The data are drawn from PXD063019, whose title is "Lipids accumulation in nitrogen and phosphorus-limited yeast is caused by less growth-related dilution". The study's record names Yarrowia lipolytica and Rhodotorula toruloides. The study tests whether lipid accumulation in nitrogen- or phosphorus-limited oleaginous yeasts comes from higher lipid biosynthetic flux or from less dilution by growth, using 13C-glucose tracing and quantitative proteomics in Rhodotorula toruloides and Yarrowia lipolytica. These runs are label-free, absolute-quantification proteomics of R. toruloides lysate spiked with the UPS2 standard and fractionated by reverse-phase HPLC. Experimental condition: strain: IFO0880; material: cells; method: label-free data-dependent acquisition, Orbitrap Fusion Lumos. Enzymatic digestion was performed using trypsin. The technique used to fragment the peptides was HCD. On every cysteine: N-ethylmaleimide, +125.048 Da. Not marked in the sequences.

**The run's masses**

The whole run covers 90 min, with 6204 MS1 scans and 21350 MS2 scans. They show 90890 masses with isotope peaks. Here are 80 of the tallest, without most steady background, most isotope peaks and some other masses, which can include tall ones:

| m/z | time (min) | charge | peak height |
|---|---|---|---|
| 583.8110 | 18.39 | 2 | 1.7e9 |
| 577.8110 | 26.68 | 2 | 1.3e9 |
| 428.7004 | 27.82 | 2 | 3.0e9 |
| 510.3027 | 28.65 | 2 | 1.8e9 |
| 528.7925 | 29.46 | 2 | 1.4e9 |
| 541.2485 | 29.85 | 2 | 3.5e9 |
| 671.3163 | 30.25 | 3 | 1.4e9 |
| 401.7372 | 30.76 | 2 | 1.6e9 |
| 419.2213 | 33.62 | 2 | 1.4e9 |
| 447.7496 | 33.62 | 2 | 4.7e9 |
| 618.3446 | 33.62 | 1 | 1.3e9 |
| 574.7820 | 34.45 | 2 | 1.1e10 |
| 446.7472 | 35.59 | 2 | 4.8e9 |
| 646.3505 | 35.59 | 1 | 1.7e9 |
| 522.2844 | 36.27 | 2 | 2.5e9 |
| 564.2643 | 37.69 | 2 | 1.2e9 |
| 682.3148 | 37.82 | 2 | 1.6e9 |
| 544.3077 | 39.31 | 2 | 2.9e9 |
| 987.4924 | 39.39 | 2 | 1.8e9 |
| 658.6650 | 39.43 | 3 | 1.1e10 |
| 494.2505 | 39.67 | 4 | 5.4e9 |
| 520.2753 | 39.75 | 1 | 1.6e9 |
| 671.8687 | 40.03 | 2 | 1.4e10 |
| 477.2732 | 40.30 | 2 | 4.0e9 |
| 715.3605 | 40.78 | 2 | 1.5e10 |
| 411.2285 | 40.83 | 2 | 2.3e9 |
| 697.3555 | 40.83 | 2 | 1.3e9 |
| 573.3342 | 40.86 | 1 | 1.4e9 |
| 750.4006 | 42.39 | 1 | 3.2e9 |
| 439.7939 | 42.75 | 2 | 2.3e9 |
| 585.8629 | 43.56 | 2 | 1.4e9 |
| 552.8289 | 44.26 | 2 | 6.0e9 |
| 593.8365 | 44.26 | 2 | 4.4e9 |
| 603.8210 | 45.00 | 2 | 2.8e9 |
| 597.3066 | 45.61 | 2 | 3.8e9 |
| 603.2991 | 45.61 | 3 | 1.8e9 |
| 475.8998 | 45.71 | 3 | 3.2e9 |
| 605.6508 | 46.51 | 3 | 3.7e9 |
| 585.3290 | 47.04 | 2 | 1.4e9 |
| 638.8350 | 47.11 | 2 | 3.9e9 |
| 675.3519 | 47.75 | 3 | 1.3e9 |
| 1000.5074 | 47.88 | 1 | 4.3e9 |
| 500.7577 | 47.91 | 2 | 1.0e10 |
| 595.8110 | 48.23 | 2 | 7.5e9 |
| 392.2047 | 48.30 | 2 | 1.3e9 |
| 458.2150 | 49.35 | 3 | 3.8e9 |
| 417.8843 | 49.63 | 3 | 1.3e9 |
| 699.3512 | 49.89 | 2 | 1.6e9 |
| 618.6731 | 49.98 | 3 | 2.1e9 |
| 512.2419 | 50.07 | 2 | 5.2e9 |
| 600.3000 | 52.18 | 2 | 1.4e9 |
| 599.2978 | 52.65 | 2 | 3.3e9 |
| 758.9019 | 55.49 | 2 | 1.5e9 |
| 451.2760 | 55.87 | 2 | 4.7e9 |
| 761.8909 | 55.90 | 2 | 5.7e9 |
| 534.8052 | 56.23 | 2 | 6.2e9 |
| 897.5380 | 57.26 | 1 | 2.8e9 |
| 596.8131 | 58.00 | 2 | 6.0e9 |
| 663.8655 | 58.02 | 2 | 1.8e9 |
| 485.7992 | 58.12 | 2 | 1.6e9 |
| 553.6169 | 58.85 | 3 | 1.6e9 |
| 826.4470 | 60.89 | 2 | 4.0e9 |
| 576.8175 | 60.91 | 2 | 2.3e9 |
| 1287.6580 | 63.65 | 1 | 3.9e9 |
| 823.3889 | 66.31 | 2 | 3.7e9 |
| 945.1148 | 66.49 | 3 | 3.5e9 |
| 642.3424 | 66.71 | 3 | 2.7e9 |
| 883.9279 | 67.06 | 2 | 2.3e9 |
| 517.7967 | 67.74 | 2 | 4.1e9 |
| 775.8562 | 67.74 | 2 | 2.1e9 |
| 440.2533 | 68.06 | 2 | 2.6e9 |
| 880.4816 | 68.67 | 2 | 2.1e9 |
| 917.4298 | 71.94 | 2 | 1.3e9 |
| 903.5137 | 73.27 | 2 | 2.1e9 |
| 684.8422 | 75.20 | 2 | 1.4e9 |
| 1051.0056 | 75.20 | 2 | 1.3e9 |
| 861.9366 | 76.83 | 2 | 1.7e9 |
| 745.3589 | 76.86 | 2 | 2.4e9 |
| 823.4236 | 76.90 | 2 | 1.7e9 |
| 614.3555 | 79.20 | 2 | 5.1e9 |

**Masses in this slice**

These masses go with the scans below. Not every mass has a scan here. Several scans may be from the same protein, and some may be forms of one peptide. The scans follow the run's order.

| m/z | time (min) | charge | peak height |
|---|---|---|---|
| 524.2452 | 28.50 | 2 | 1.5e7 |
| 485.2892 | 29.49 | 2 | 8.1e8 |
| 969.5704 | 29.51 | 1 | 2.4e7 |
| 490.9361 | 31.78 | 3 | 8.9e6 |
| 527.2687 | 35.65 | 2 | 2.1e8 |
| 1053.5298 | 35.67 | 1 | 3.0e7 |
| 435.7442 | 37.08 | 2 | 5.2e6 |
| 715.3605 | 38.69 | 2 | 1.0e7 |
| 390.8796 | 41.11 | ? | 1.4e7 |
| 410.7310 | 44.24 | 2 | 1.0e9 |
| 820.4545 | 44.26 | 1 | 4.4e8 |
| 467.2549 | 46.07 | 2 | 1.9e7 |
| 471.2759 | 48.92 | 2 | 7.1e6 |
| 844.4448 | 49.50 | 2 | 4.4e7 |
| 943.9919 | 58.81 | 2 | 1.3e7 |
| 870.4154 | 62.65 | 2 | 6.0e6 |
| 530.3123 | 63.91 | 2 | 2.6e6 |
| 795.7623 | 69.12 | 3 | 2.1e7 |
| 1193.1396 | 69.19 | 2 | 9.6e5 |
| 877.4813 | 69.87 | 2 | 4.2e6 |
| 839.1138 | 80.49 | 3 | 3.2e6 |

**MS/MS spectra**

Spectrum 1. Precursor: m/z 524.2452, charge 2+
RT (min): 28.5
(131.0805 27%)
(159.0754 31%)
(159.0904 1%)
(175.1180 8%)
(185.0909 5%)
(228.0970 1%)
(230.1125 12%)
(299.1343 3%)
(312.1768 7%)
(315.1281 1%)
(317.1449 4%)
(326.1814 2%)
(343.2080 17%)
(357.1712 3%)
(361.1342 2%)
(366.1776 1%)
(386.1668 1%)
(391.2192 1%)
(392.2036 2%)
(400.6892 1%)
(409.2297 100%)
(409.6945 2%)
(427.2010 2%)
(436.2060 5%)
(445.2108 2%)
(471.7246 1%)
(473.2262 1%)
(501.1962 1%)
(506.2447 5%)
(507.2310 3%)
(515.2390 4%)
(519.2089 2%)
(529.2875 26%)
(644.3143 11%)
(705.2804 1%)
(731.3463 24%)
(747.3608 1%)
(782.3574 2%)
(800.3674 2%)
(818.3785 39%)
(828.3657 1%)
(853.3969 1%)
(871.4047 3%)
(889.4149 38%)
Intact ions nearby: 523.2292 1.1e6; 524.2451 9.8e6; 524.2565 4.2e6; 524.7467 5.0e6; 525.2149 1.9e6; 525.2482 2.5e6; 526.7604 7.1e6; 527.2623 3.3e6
ID: SAASSDWPAR
Posterior probability: 0.99
What each peak is: a2 131.0805, b2 159.0754, Imm-W 159.0904, y1 175.1180, b3 230.1125, b4-18 299.1343, b4 317.1449, y3-17 326.1814, y3 343.2080, y6-18(2+) 357.1712, int. ASSD 361.1342, y6(2+) 366.1776, b5-18 386.1668, y7-18(2+) 400.6892, y7(2+) 409.6945, y8-18(2+) 436.2060, y8(2+) 445.2108, y9-18(2+) 471.7246, b6-18 501.1962, parent-18(2+) 515.2390, b6 519.2089, y4 529.2875, y5 644.3143, b7 705.2804, y6 731.3463, y7-18 800.3674, y7 818.3785, y8-18 871.4047, y8 889.4149

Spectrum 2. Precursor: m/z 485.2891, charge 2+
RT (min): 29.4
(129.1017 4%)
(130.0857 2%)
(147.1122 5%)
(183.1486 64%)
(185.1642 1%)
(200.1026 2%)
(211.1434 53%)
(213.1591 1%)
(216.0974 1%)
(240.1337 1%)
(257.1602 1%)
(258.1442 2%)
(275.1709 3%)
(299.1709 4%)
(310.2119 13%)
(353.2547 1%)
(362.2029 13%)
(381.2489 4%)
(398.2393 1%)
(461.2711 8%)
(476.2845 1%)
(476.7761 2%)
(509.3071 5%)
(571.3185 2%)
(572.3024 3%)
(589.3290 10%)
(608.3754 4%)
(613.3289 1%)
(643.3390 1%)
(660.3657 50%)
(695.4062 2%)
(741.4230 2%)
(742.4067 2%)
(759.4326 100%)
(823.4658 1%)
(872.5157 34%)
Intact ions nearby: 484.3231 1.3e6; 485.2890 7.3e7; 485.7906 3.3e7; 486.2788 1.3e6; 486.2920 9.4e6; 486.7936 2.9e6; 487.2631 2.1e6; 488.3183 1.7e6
ID: PLVAQVSQK
Posterior probability: 0.90
What each peak is: y1-18 129.1017, y1-17 130.0857, y1 147.1122, a2 183.1486, int. LV-28 185.1642, int. AQ 200.1026, b2 211.1434, int. LV 213.1591, int. SQ 216.0974, y2-18 257.1602, y2-17 258.1442, y2 275.1709, int. VAQ 299.1709, b3 310.2119, a4 353.2547, y3 362.2029, b4 381.2489, int. VAQV 398.2393, y4 461.2711, parent-18(2+) 476.2845, parent-17(2+) 476.7761, b5 509.3071, y5-18 571.3185, y5-17 572.3024, y5 589.3290, b6 608.3754, y6-17 643.3390, y6 660.3657, b7 695.4062, y7-18 741.4230, y7-17 742.4067, y7 759.4326, b8 823.4658, y8 872.5157

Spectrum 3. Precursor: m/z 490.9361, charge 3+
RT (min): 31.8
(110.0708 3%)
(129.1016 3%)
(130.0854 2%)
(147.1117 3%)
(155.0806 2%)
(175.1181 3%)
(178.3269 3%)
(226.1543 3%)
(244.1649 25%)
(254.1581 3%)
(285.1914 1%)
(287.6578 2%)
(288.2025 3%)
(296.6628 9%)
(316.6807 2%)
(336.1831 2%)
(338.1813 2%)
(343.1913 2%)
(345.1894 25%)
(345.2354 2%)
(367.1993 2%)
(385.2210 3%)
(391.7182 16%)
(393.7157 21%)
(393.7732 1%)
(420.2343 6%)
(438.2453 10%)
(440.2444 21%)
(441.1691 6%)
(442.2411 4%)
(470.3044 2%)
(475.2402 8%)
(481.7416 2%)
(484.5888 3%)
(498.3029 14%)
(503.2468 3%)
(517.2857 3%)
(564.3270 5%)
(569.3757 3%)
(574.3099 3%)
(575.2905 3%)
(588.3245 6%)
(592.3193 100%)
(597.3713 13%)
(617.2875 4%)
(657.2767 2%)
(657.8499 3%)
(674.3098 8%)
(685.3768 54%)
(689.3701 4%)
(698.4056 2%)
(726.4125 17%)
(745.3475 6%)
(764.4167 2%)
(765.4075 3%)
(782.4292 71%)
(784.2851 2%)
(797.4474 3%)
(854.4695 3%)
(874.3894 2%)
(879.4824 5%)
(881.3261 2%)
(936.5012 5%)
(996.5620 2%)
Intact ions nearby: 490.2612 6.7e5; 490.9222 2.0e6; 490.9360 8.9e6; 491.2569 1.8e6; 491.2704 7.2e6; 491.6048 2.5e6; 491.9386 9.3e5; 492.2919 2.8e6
ID: RPPSPGPPPIHYR
Posterior probability: 0.99
What each peak is: Imm-H 110.0708, int. PG 155.0806, y1 175.1181, b2 254.1581, b6-18(2+) 287.6578, b6(2+) 296.6628, b7-18(2+) 336.1831, y2 338.1813, y5(2+) 343.1913, b7(2+) 345.1894, y6(2+) 391.7182, b8(2+) 393.7157, b4-18 420.2343, b4 438.2453, y7(2+) 440.2444, b9(2+) 442.2411, y3 475.2402, y9(2+) 517.2857, a6 564.3270, b6-18 574.3099, b6-17 575.2905, y4 588.3245, b6 592.3193, y12(2+) 657.8499, y5 685.3768, b7 689.3701, y6-17 765.4075, y6 782.4292, y7 879.4824, y8 936.5012, b10 996.5620

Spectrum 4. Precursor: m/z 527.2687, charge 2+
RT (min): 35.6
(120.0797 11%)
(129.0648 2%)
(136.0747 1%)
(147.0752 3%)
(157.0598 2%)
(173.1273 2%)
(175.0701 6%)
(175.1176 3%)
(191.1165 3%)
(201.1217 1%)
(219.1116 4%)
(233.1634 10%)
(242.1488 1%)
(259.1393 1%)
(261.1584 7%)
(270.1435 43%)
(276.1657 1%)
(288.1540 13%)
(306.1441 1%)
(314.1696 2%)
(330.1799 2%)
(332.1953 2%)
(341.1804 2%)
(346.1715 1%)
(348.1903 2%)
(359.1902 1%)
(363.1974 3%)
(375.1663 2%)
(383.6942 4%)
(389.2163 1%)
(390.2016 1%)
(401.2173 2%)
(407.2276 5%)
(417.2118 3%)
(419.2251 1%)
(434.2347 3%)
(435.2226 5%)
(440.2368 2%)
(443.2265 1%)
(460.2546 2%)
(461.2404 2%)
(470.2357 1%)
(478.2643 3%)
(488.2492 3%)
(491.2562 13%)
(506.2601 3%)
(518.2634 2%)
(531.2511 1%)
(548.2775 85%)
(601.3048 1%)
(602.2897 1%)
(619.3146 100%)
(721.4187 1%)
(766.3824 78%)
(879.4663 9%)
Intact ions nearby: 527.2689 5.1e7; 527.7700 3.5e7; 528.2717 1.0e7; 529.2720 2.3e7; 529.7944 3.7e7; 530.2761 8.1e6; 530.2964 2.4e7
ID: SSLFAGGASTR
Posterior probability: 0.99
What each peak is: Imm-F 120.0797, int. AG 129.0648, a2 147.0752, b2-18 157.0598, int. SL-28 173.1273, b2 175.0701, y1 175.1176, int. FA-28 191.1165, int. SL 201.1217, int. FA 219.1116, int. LF-28 233.1634, y2-17 259.1393, int. LF 261.1584, b3-18 270.1435, y2 276.1657, b3 288.1540, int. SLF-18 330.1799, int. LFA 332.1953, y3-17 346.1715, int. SLF 348.1903, y3 363.1974, y8(2+) 383.6942, int. LFAG 389.2163, a4 407.2276, b4-18 417.2118, int. SLFA 419.2251, y4 434.2347, b4 435.2226, y9(2+) 440.2368, a5 478.2643, b5-18 488.2492, y5 491.2562, b5 506.2601, parent-18(2+) 518.2634, y6-17 531.2511, y6 548.2775, y7-18 601.3048, b7-18 602.2897, y7 619.3146, y8 766.3824, y9 879.4663

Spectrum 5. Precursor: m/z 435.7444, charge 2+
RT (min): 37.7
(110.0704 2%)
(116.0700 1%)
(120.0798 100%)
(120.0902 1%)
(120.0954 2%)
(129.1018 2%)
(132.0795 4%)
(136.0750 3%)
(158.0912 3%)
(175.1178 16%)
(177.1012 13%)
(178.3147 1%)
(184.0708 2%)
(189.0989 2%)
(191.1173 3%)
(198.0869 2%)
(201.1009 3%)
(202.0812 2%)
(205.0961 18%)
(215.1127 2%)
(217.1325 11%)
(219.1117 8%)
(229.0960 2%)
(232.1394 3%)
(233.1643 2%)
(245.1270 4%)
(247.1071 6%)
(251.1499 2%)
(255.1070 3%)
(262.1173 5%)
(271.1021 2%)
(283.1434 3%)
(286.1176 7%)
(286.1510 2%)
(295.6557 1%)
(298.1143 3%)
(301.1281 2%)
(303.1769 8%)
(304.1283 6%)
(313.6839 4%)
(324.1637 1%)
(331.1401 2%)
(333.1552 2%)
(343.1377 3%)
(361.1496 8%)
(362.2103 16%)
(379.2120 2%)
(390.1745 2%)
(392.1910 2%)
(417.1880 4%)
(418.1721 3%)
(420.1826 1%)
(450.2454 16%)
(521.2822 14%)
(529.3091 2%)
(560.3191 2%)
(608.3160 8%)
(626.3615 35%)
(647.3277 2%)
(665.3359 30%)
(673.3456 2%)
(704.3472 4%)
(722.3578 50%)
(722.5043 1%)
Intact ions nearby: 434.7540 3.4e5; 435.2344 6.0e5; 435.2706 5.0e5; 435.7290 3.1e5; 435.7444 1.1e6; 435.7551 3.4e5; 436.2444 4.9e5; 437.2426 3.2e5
ID: FPPGTPVR
Posterior probability: 0.40
What each peak is: Imm-F 120.0798, y1-17 158.0912, y1 175.1178, a2 217.1325, b2 245.1270, y6(2+) 313.6839, y7(2+) 362.2103, y5 529.3091, y6 626.3615

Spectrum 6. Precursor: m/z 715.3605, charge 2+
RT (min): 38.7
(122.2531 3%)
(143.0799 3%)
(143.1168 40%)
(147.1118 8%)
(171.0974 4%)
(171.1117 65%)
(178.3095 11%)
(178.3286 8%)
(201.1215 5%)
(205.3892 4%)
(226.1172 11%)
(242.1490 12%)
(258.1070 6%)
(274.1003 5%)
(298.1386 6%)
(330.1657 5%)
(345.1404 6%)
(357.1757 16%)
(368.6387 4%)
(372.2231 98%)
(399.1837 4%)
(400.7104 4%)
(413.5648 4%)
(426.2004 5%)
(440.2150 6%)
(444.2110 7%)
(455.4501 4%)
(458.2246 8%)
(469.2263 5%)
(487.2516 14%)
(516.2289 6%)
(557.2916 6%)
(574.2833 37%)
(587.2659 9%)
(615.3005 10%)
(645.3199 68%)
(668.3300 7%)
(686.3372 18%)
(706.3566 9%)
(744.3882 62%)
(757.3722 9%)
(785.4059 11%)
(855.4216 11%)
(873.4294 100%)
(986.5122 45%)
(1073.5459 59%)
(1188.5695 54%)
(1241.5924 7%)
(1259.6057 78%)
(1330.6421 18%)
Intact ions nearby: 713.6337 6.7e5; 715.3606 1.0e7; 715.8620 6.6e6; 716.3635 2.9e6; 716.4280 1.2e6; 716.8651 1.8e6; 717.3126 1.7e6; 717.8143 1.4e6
ID: VAADSLEVASDPQK
Posterior probability: 0.99
What each peak is: int. AA 143.0799, a2 143.1168, y1 147.1118, b2 171.1117, int. SL 201.1215, int. PQ 226.1172, b3 242.1490, int. AAD 258.1070, int. ADS 274.1003, int. SLE 330.1657, int. AADS 345.1404, b4 357.1757, y3 372.2231, b5-18 426.2004, b5 444.2110, y4 487.2516, b6 557.2916, y5 574.2833, y6 645.3199, b7-18 668.3300, b7 686.3372, parent-18(2+) 706.3566, y7 744.3882, b8 785.4059, y8-18 855.4216, y8 873.4294, y9 986.5122, y10 1073.5459, y11 1188.5695, y12-18 1241.5924, y12 1259.6057, y13 1330.6421

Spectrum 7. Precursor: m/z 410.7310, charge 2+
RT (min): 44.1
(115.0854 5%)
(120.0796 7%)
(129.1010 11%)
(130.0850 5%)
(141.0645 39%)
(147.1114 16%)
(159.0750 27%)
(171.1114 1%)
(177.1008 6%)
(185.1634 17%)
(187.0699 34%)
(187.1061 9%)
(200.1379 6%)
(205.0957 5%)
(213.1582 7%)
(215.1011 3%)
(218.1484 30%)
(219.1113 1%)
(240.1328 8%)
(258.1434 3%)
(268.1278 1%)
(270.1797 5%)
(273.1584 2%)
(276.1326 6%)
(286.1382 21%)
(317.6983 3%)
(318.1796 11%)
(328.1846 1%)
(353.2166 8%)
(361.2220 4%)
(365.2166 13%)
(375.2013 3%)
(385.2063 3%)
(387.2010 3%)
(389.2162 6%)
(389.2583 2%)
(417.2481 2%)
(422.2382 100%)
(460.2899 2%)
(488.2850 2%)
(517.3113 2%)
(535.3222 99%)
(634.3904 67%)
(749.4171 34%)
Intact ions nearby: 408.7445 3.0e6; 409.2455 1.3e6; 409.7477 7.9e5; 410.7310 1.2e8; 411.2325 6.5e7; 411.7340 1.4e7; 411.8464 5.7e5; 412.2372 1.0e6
ID: ADVIGFAK
Posterior probability: 0.99
What each peak is: Imm-F 120.0796, y1-18 129.1010, y1-17 130.0850, y1 147.1114, a2 159.0750, int. IG 171.1114, int. GF-28 177.1008, int. VI-28 185.1634, b2 187.0699, int. DV-28 187.1061, y2-18 200.1379, int. GF 205.0957, int. VI 213.1582, int. DV 215.1011, y2 218.1484, int. FA 219.1113, a3 258.1434, b3-18 268.1278, int. VIG 270.1797, int. GFA 276.1326, b3 286.1382, y6(2+) 317.6983, int. IGF 318.1796, int. DVI 328.1846, y3 365.2166, int. DVIG 385.2063, int. IGFA 389.2162, int. VIGF 417.2481, y4 422.2382, y5 535.3222, y6 634.3904, y7 749.4171

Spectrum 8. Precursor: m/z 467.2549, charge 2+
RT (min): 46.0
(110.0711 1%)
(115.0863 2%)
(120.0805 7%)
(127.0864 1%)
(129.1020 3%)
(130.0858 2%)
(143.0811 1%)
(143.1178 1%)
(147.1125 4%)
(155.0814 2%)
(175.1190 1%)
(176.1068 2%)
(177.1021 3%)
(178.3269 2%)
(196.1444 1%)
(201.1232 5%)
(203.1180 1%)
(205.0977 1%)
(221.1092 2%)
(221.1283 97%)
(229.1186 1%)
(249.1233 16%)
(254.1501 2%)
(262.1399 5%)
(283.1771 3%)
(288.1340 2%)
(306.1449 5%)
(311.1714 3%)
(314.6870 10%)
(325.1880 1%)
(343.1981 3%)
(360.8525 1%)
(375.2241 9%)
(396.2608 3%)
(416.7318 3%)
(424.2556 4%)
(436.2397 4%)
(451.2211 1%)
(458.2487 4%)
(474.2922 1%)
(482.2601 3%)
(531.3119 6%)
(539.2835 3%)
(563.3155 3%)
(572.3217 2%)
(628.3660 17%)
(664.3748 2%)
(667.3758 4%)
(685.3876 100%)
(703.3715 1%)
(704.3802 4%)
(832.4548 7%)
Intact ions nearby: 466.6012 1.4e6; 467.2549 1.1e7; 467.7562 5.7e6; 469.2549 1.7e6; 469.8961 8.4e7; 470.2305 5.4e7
ID: TFGPGVLDK
Posterior probability: 0.99
What each peak is: Imm-F 120.0805, int. GP-28 127.0864, y1-18 129.1020, y1-17 130.0858, y1 147.1125, int. GP 155.0814, int. FG-28 177.1021, int. LD-28 201.1232, int. FG 205.0977, a2 221.1283, int. LD 229.1186, b2 249.1233, int. PGV 254.1501, y2 262.1399, b3-18 288.1340, b3 306.1449, int. GPGV 311.1714, y6(2+) 314.6870, y7(2+) 343.1981, y3 375.2241, y8(2+) 416.7318, parent-18(2+) 458.2487, y4 474.2922, int. PGVLD 482.2601, y5 531.3119, y6 628.3660, y7-18 667.3758, y7 685.3876, y8 832.4548

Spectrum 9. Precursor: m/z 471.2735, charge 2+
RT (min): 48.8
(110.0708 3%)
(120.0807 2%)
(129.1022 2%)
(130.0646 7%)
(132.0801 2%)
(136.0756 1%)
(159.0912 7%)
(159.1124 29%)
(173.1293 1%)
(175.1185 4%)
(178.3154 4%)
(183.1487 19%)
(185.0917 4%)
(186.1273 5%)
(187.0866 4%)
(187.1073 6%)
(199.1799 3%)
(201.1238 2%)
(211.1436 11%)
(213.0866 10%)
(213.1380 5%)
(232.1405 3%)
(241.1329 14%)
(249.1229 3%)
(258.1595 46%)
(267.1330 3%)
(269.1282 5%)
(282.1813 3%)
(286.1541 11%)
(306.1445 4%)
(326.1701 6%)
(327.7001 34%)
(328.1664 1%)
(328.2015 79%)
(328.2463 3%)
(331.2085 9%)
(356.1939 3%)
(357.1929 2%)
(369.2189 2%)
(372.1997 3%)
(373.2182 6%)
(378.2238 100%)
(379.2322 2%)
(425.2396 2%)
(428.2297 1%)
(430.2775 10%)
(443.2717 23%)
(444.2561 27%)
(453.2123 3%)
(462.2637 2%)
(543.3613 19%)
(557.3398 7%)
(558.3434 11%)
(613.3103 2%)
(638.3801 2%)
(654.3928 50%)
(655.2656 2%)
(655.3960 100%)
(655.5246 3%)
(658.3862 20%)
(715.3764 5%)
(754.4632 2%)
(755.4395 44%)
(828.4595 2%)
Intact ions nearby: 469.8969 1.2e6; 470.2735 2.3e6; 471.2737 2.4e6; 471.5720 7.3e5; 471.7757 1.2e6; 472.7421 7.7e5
ID: SVPDLVVGR
Posterior probability: 0.99
What each peak is: a2 159.1124, y1 175.1185, b2 187.1073, y2 232.1405, int. PDL 326.1701, y3 331.2085, y7-18(2+) 369.2189, y7(2+) 378.2238, int. VPDL 425.2396, y4 430.2775, parent-18(2+) 462.2637, y5 543.3613, y6 658.3862, y7 755.4395
Probably mixed in: WVPIAPTR (2+), giving b2 286.1541, y3 373.2182, y4 444.2561, y5 557.3398, y6 654.3928

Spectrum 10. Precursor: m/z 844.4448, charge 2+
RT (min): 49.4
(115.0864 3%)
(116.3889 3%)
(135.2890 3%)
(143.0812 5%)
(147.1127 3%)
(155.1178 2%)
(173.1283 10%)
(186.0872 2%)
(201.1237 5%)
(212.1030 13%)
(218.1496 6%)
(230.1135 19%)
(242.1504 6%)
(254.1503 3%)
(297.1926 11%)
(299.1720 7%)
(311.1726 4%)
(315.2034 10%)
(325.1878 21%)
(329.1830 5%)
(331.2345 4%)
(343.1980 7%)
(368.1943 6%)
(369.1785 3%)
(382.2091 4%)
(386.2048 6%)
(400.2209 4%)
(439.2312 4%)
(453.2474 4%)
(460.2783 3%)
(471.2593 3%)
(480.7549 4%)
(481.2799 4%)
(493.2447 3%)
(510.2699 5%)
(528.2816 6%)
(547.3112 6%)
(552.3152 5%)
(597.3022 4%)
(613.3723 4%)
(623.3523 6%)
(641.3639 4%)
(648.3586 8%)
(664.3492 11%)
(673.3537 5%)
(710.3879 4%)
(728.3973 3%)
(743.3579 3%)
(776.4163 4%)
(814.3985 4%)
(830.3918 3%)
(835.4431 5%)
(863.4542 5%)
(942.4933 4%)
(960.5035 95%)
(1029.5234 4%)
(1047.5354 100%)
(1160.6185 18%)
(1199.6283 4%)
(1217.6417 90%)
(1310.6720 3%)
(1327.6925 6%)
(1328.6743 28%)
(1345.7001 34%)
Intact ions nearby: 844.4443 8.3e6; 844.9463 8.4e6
ID: AASIQGLSPSQTSELAK
Posterior probability: 0.99
What each peak is: a2 115.0864, b2 143.0812, y1 147.1127, int. QG 186.0872, y2-17 201.1237, b3-18 212.1030, y2 218.1496, b3 230.1135, int. IQ 242.1504, int. IQG 299.1720, int. SIQ-18 311.1726, a4 315.2034, b4-18 325.1878, int. SIQ 329.1830, y3 331.2345, b4 343.1980, int. SIQG 386.2048, int. ASIQ 400.2209, b5-18 453.2474, y4 460.2783, b5 471.2593, y9(2+) 480.7549, b6-18 510.2699, b6 528.2816, y5 547.3112, a7 613.3723, b7-18 623.3523, b7 641.3639, y6 648.3586, y13-18(2+) 664.3492, y13(2+) 673.3537, b8-18 710.3879, b8 728.3973, y7 776.4163, parent-18(2+) 835.4431, y8 863.4542, y9-18 942.4933, y9 960.5035, y10-18 1029.5234, y10 1047.5354, y11 1160.6185, y12-18 1199.6283, y12 1217.6417, y13-18 1327.6925, y13-17 1328.6743, y13 1345.7001

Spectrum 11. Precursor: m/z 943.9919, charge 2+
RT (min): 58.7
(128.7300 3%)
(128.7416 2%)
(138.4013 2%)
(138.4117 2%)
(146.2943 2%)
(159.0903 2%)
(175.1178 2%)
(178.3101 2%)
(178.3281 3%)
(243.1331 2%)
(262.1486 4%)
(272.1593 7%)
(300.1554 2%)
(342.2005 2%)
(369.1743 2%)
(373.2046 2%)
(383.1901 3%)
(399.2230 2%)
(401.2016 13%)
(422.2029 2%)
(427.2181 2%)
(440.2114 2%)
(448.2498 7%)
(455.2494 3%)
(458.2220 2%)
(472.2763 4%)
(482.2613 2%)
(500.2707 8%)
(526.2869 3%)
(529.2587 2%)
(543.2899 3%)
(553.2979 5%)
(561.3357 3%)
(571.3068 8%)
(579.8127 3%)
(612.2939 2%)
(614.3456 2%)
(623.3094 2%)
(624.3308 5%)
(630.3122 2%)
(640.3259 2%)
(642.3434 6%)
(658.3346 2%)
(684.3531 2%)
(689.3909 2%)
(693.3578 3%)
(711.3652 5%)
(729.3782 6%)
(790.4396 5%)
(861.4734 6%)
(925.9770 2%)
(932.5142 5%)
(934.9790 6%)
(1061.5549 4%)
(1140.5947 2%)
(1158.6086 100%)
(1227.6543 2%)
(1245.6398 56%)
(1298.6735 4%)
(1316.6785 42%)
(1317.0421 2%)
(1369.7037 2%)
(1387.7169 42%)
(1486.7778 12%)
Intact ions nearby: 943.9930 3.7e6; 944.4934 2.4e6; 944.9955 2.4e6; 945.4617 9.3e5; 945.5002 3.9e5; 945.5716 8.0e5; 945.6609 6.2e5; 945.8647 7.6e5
ID: TGLEVAASPEAATQISVSR
Posterior probability: 0.99
What each peak is: y1 175.1178, int. LE 243.1331, y2 262.1486, b3 272.1593, int. GLE 300.1554, int. LEV 342.2005, int. PEAA 369.1743, a4 373.2046, b4-18 383.1901, int. GLEV 399.2230, b4 401.2016, y4 448.2498, a5 472.2763, b5-18 482.2613, b5 500.2707, b6-18 553.2979, y5 561.3357, b6 571.3068, y11(2+) 579.8127, a7 614.3456, b7-18 624.3308, b7 642.3434, y6 689.3909, b8-18 711.3652, b8 729.3782, y7 790.4396, y8 861.4734, y9 932.5142, parent-18(2+) 934.9790, y10 1061.5549, y11-18 1140.5947, y11 1158.6086, y12 1245.6398, y13-18 1298.6735, y13 1316.6785, y14-18 1369.7037, y14 1387.7169, y15 1486.7778

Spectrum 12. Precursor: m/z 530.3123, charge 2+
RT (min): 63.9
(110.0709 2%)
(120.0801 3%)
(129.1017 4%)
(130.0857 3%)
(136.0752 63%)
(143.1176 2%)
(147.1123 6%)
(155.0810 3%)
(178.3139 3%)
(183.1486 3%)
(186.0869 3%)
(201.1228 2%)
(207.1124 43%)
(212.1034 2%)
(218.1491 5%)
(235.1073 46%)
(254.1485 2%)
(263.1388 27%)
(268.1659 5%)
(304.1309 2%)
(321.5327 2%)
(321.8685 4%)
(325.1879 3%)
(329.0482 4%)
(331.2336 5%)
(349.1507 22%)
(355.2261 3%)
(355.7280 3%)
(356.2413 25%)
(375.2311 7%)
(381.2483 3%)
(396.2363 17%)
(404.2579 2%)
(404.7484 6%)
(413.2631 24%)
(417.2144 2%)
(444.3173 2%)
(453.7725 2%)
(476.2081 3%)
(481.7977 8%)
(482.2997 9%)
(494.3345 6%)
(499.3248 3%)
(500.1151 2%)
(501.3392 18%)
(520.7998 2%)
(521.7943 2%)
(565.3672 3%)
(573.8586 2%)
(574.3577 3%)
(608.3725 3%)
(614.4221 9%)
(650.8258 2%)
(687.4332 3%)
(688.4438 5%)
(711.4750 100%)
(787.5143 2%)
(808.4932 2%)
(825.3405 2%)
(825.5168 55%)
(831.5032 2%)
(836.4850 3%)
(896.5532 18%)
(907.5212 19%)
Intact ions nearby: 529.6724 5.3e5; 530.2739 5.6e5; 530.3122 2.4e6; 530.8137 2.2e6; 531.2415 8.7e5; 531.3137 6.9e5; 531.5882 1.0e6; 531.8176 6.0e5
ID: YANPIGLIAK
Posterior probability: 0.99
What each peak is: y1-18 129.1017, y1-17 130.0857, Imm-Y 136.0752, y1 147.1123, int. AN 186.0869, y2-17 201.1228, a2 207.1124, int. NP 212.1034, y2 218.1491, b2 235.1073, int. PIG 268.1659, int. NPI 325.1879, y3 331.2336, b3 349.1507, y7(2+) 356.2413, int. PIGL 381.2483, y8-17(2+) 404.7484, y8(2+) 413.2631, y4 444.3173, int. PIGLI 494.3345, y5 501.3392, parent-17(2+) 521.7943, int. PIGLIA 565.3672, y6 614.4221, y7 711.4750, y8-17 808.4932, y8 825.5168, y9 896.5532

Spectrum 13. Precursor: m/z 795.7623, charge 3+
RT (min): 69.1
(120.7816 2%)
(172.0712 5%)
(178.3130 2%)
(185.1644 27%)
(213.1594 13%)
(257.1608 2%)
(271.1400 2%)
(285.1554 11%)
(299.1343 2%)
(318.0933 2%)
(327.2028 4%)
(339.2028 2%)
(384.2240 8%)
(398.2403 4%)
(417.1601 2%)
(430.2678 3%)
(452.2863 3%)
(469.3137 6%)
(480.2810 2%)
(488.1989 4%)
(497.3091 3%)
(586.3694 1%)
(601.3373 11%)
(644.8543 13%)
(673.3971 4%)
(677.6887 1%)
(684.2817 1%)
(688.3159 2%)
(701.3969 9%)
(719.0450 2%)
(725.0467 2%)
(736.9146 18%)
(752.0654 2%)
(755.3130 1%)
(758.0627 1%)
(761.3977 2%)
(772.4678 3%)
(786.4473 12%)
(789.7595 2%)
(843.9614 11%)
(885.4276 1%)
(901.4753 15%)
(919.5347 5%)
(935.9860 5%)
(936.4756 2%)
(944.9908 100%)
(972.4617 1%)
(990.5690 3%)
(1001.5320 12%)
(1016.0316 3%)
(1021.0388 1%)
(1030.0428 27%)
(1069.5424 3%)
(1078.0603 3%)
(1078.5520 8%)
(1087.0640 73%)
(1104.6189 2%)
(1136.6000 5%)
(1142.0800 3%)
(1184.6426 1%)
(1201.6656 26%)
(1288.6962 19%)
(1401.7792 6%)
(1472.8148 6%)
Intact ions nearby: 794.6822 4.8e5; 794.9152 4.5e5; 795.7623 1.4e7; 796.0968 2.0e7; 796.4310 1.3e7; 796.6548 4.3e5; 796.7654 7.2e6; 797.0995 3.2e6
ID: LVNGISDDVALSPNAFVSRPSVK
Posterior probability: 0.99
What each peak is: int. NG 172.0712, a2 185.1644, b2 213.1594, int. VNG 271.1400, int. NGI 285.1554, int. SPN 299.1343, int. SDD 318.0933, b3 327.2028, b4 384.2240, int. SDDV 417.1601, y4 430.2678, a5 469.3137, b5-17 480.2810, b5 497.3091, y5 586.3694, y11(2+) 601.3373, y12(2+) 644.8543, y6 673.3971, y13(2+) 701.3969, y21(3+) 725.0467, y14(2+) 736.9146, y7 772.4678, y15(2+) 786.4473, parent-18(3+) 789.7595, y16(2+) 843.9614, y17(2+) 901.4753, y8 919.5347, y18-18(2+) 935.9860, y18-17(2+) 936.4756, y18(2+) 944.9908, y9 990.5690, y19(2+) 1001.5320, y20-18(2+) 1021.0388, y20(2+) 1030.0428, y21-18(2+) 1078.0603, y21-17(2+) 1078.5520, y21(2+) 1087.0640, y10 1104.6189, y22(2+) 1136.6000, y11-17 1184.6426, y11 1201.6656, y12 1288.6962, y13 1401.7792, y14 1472.8148

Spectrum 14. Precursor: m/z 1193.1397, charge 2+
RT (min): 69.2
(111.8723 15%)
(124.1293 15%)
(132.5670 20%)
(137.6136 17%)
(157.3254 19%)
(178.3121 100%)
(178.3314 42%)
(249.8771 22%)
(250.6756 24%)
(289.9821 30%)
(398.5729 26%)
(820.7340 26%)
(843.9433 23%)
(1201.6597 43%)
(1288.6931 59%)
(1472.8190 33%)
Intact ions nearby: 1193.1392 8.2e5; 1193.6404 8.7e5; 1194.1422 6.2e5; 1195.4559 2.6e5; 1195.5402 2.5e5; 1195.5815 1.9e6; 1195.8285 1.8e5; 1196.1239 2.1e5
The same neutral mass as scan 13, in a different charge state and at about the same time. Recurring here: that scan's y11, y12 and y14.
ID: LVNGISDDVALSPNAFVSRPSVK
Posterior probability: 0.60
What each peak is: y11 1201.6597, y12 1288.6931, y14 1472.8190

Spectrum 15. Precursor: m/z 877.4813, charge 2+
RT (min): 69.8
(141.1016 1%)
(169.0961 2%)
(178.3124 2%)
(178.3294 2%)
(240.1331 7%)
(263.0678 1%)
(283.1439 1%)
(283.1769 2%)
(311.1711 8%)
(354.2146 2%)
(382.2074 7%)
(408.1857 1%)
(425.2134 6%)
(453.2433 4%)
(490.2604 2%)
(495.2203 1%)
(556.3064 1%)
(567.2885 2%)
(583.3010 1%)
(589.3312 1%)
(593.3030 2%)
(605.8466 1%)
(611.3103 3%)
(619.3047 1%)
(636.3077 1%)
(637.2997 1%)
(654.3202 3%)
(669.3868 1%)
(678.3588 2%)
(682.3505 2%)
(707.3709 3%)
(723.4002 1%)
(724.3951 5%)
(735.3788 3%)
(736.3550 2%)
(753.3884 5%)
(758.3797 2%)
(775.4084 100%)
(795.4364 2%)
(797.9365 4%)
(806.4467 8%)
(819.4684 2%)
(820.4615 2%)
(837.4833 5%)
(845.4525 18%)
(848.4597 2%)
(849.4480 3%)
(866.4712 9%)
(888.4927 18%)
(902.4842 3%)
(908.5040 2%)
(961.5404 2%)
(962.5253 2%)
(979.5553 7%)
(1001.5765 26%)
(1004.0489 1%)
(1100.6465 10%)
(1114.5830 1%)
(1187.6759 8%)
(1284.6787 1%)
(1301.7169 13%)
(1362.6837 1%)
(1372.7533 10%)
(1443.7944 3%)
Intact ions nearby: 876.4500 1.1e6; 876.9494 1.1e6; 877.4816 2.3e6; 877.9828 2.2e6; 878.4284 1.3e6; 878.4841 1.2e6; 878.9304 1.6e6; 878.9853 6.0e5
ID: AAPAAANSVLIPPSAFTR
Posterior probability: 0.99
What each peak is: int. AP-28 141.1016, int. AP 169.0961, b3 240.1331, a4 283.1769, b4 311.1711, a5 354.2146, b5 382.2074, int. PAAAN 425.2134, b6 453.2433, b7 567.2885, b8-18 636.3077, b8-17 637.2997, b8 654.3202, y6 678.3588, b9-18 735.3788, b9-17 736.3550, b9 753.3884, y7-17 758.3797, y7 775.4084, y16-17(2+) 797.9365, y16(2+) 806.4467, b10-18 848.4597, b10-17 849.4480, b10 866.4712, y8 888.4927, b11-18 961.5404, b11-17 962.5253, b11 979.5553, y9 1001.5765, y10 1100.6465, y11 1187.6759, y12 1301.7169, y13 1372.7533, y14 1443.7944

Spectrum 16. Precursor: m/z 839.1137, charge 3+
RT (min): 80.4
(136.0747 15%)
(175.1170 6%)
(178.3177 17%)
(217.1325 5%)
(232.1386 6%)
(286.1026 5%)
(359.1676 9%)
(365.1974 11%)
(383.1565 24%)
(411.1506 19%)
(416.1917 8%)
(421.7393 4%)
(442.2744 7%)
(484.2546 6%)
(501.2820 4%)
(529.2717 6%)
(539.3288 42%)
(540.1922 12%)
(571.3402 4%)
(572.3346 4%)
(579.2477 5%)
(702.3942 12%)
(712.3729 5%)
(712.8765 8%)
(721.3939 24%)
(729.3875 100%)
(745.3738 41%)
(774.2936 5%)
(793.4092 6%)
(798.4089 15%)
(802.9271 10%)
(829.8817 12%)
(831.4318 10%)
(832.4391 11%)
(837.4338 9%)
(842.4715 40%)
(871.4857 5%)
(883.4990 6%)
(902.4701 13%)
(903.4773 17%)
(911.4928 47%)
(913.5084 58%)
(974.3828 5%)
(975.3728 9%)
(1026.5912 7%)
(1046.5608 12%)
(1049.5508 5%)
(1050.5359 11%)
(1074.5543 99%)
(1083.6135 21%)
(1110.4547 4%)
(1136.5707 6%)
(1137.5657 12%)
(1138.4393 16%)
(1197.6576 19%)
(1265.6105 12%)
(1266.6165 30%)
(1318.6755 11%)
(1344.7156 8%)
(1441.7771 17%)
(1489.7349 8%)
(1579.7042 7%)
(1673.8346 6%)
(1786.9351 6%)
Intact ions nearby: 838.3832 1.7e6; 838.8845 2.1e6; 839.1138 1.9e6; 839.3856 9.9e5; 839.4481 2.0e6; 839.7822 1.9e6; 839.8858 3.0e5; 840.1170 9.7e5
ID: RIVNEEGIYPFNGLALPQESLR
Posterior probability: 0.99
What each peak is: Imm-Y 136.0747, y1 175.1170, int. PFN 359.1676, y6(2+) 365.1974, int. PFNG 416.1917, y7(2+) 421.7393, b9-17(2+) 529.2717, y13-17(2+) 712.8765, y13(2+) 721.3939, y6 729.3875, b13(2+) 745.3738, b14-17(2+) 793.4092, b7 798.4089, y14(2+) 802.9271, b15(2+) 837.4338, y7 842.4715, a8 883.4990, b8 911.4928, y8 913.5084, y9 1026.5912, a9 1046.5608, b9 1074.5543, y10 1083.6135, y11 1197.6576, b11 1318.6755, y12 1344.7156, y13 1441.7771, b13 1489.7349, b16 1786.9351

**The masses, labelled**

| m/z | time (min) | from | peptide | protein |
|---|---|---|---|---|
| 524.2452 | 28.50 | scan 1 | SAASSDWPAR | BY PROTMAP: gi|342320334|gb|EGU12275.1| putative Nucleoporin [Rhodotorula glutinis ATCC 204091] (A0A0K3CVZ5) |
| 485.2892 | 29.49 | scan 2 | PLVAQVSQK | glycine--tRNA ligase (A0A2T0A7F7) |
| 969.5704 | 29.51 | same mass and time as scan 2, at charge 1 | PLVAQVSQK | glycine--tRNA ligase (A0A2T0A7F7) |
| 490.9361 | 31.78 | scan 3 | RPPSPGPPPIHYR | BY PROTMAP: gi|472586793|gb|EMS24312.1| WW/Rsp5/WWP domain containing protein [Rhodosporidium toruloides NP11] gi|647398206|emb|CDR41880.1| RHTO0S06e07426g1_1 [Rhodosporidium toruloides] (A0A0K3CC88) |
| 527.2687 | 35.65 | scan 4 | SSLFAGGASTR | BY PROTMAP: gi|342320334|gb|EGU12275.1| putative Nucleoporin [Rhodotorula glutinis ATCC 204091] (A0A0K3CVZ5) |
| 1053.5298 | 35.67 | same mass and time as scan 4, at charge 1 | SSLFAGGASTR | BY PROTMAP: gi|342320334|gb|EGU12275.1| putative Nucleoporin [Rhodotorula glutinis ATCC 204091] (A0A0K3CVZ5) |
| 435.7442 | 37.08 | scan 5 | FPPGTPVR (only a guess) | BY PROTMAP: gi|472587049|gb|EMS24548.1| MFS transporter, siderochrome-iron transporter [Rhodosporidium toruloides NP11] gi|647394766|emb|CDR36000.1| RHTO0S01e11980g1_1 [Rhodosporidium toruloides] (A0A0K3C6P7), if the peptide is right |
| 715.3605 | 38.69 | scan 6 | VAADSLEVASDPQK | Endonuclease/exonuclease/phosphatase (A0A2T0A6Z0) |
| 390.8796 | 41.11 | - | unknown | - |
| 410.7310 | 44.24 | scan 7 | ADVIGFAK | FGENESH: predicted gene_6.216 protein (A0A061B553) |
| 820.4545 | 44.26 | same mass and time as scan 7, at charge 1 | ADVIGFAK | FGENESH: predicted gene_6.216 protein (A0A061B553) |
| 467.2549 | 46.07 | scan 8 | TFGPGVLDK | BY PROTMAP: gi|472586793|gb|EMS24312.1| WW/Rsp5/WWP domain containing protein [Rhodosporidium toruloides NP11] gi|647398206|emb|CDR41880.1| RHTO0S06e07426g1_1 [Rhodosporidium toruloides] (A0A0K3CC88) |
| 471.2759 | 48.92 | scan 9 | SVPDLVVGR | BY PROTMAP: gi|342320334|gb|EGU12275.1| putative Nucleoporin [Rhodotorula glutinis ATCC 204091] (A0A0K3CVZ5) |
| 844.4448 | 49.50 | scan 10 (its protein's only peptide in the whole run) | AASIQGLSPSQTSELAK | Succinate dehydrogenase assembly factor 3 (A0A0K3CPS8) (rests on one peptide) |
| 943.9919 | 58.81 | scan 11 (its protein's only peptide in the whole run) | TGLEVAASPEAATQISVSR | BY PROTMAP: gi|647398251|emb|CDR41975.1| RHTO0S06e08416g2_1 [Rhodosporidium toruloides] (A0A0K3CCC4) (rests on one peptide) |
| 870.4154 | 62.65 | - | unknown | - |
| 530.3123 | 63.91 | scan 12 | YANPIGLIAK | BY PROTMAP: gi|472587049|gb|EMS24548.1| MFS transporter, siderochrome-iron transporter [Rhodosporidium toruloides NP11] gi|647394766|emb|CDR36000.1| RHTO0S01e11980g1_1 [Rhodosporidium toruloides] (A0A0K3C6P7) |
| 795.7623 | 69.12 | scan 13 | LVNGISDDVALSPNAFVSRPSVK | BY PROTMAP: gi|342320334|gb|EGU12275.1| putative Nucleoporin [Rhodotorula glutinis ATCC 204091] (A0A0K3CVZ5) |
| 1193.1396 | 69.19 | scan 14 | LVNGISDDVALSPNAFVSRPSVK (uncertain) | BY PROTMAP: gi|342320334|gb|EGU12275.1| putative Nucleoporin [Rhodotorula glutinis ATCC 204091] (A0A0K3CVZ5), if the peptide is right |
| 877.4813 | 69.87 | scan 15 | AAPAAANSVLIPPSAFTR | Endonuclease/exonuclease/phosphatase (A0A2T0A6Z0) |
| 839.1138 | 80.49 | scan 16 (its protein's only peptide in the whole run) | RIVNEEGIYPFNGLALPQESLR | BY PROTMAP: gi|472585814|gb|EMS23356.1| glycosyltransferase family 2 protein [Rhodosporidium toruloides NP11] gi|647395792|emb|CDR37496.1| RHTO0S02e15588g1_1 [Rhodosporidium toruloides] (A0A0K3CCH1) (rests on one peptide) |

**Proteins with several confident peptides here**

- Scans 1, 4, 9 and 13: 4 peptides of BY PROTMAP: gi|342320334|gb|EGU12275.1| putative Nucleoporin [Rhodotorula glutinis ATCC 204091] (FGENESH: predicted gene_18.18, A0A0K3CVZ5). These scans cover residues 1816-1838, 1882-1892, 1925-1934 and 1967-1975 of its 2090 residues. Scan 14 may belong here too.
- Scans 3 and 8: 2 peptides of BY PROTMAP: gi|472586793|gb|EMS24312.1| WW/Rsp5/WWP domain containing protein [Rhodosporidium toruloides NP11] gi|647398206|emb|CDR41880.1| RHTO0S06e07426g1_1 [Rhodosporidium toruloides] (FGENESH: predicted gene_3.477, A0A0K3CC88). These scans cover residues 726-738 and 777-785 of its 937 residues.
- Scans 6 and 15: 2 peptides of Endonuclease/exonuclease/phosphatase (AAT19DRAFT_15253, A0A2T0A6Z0). These scans cover residues 65-82 and 242-255 of its 932 residues.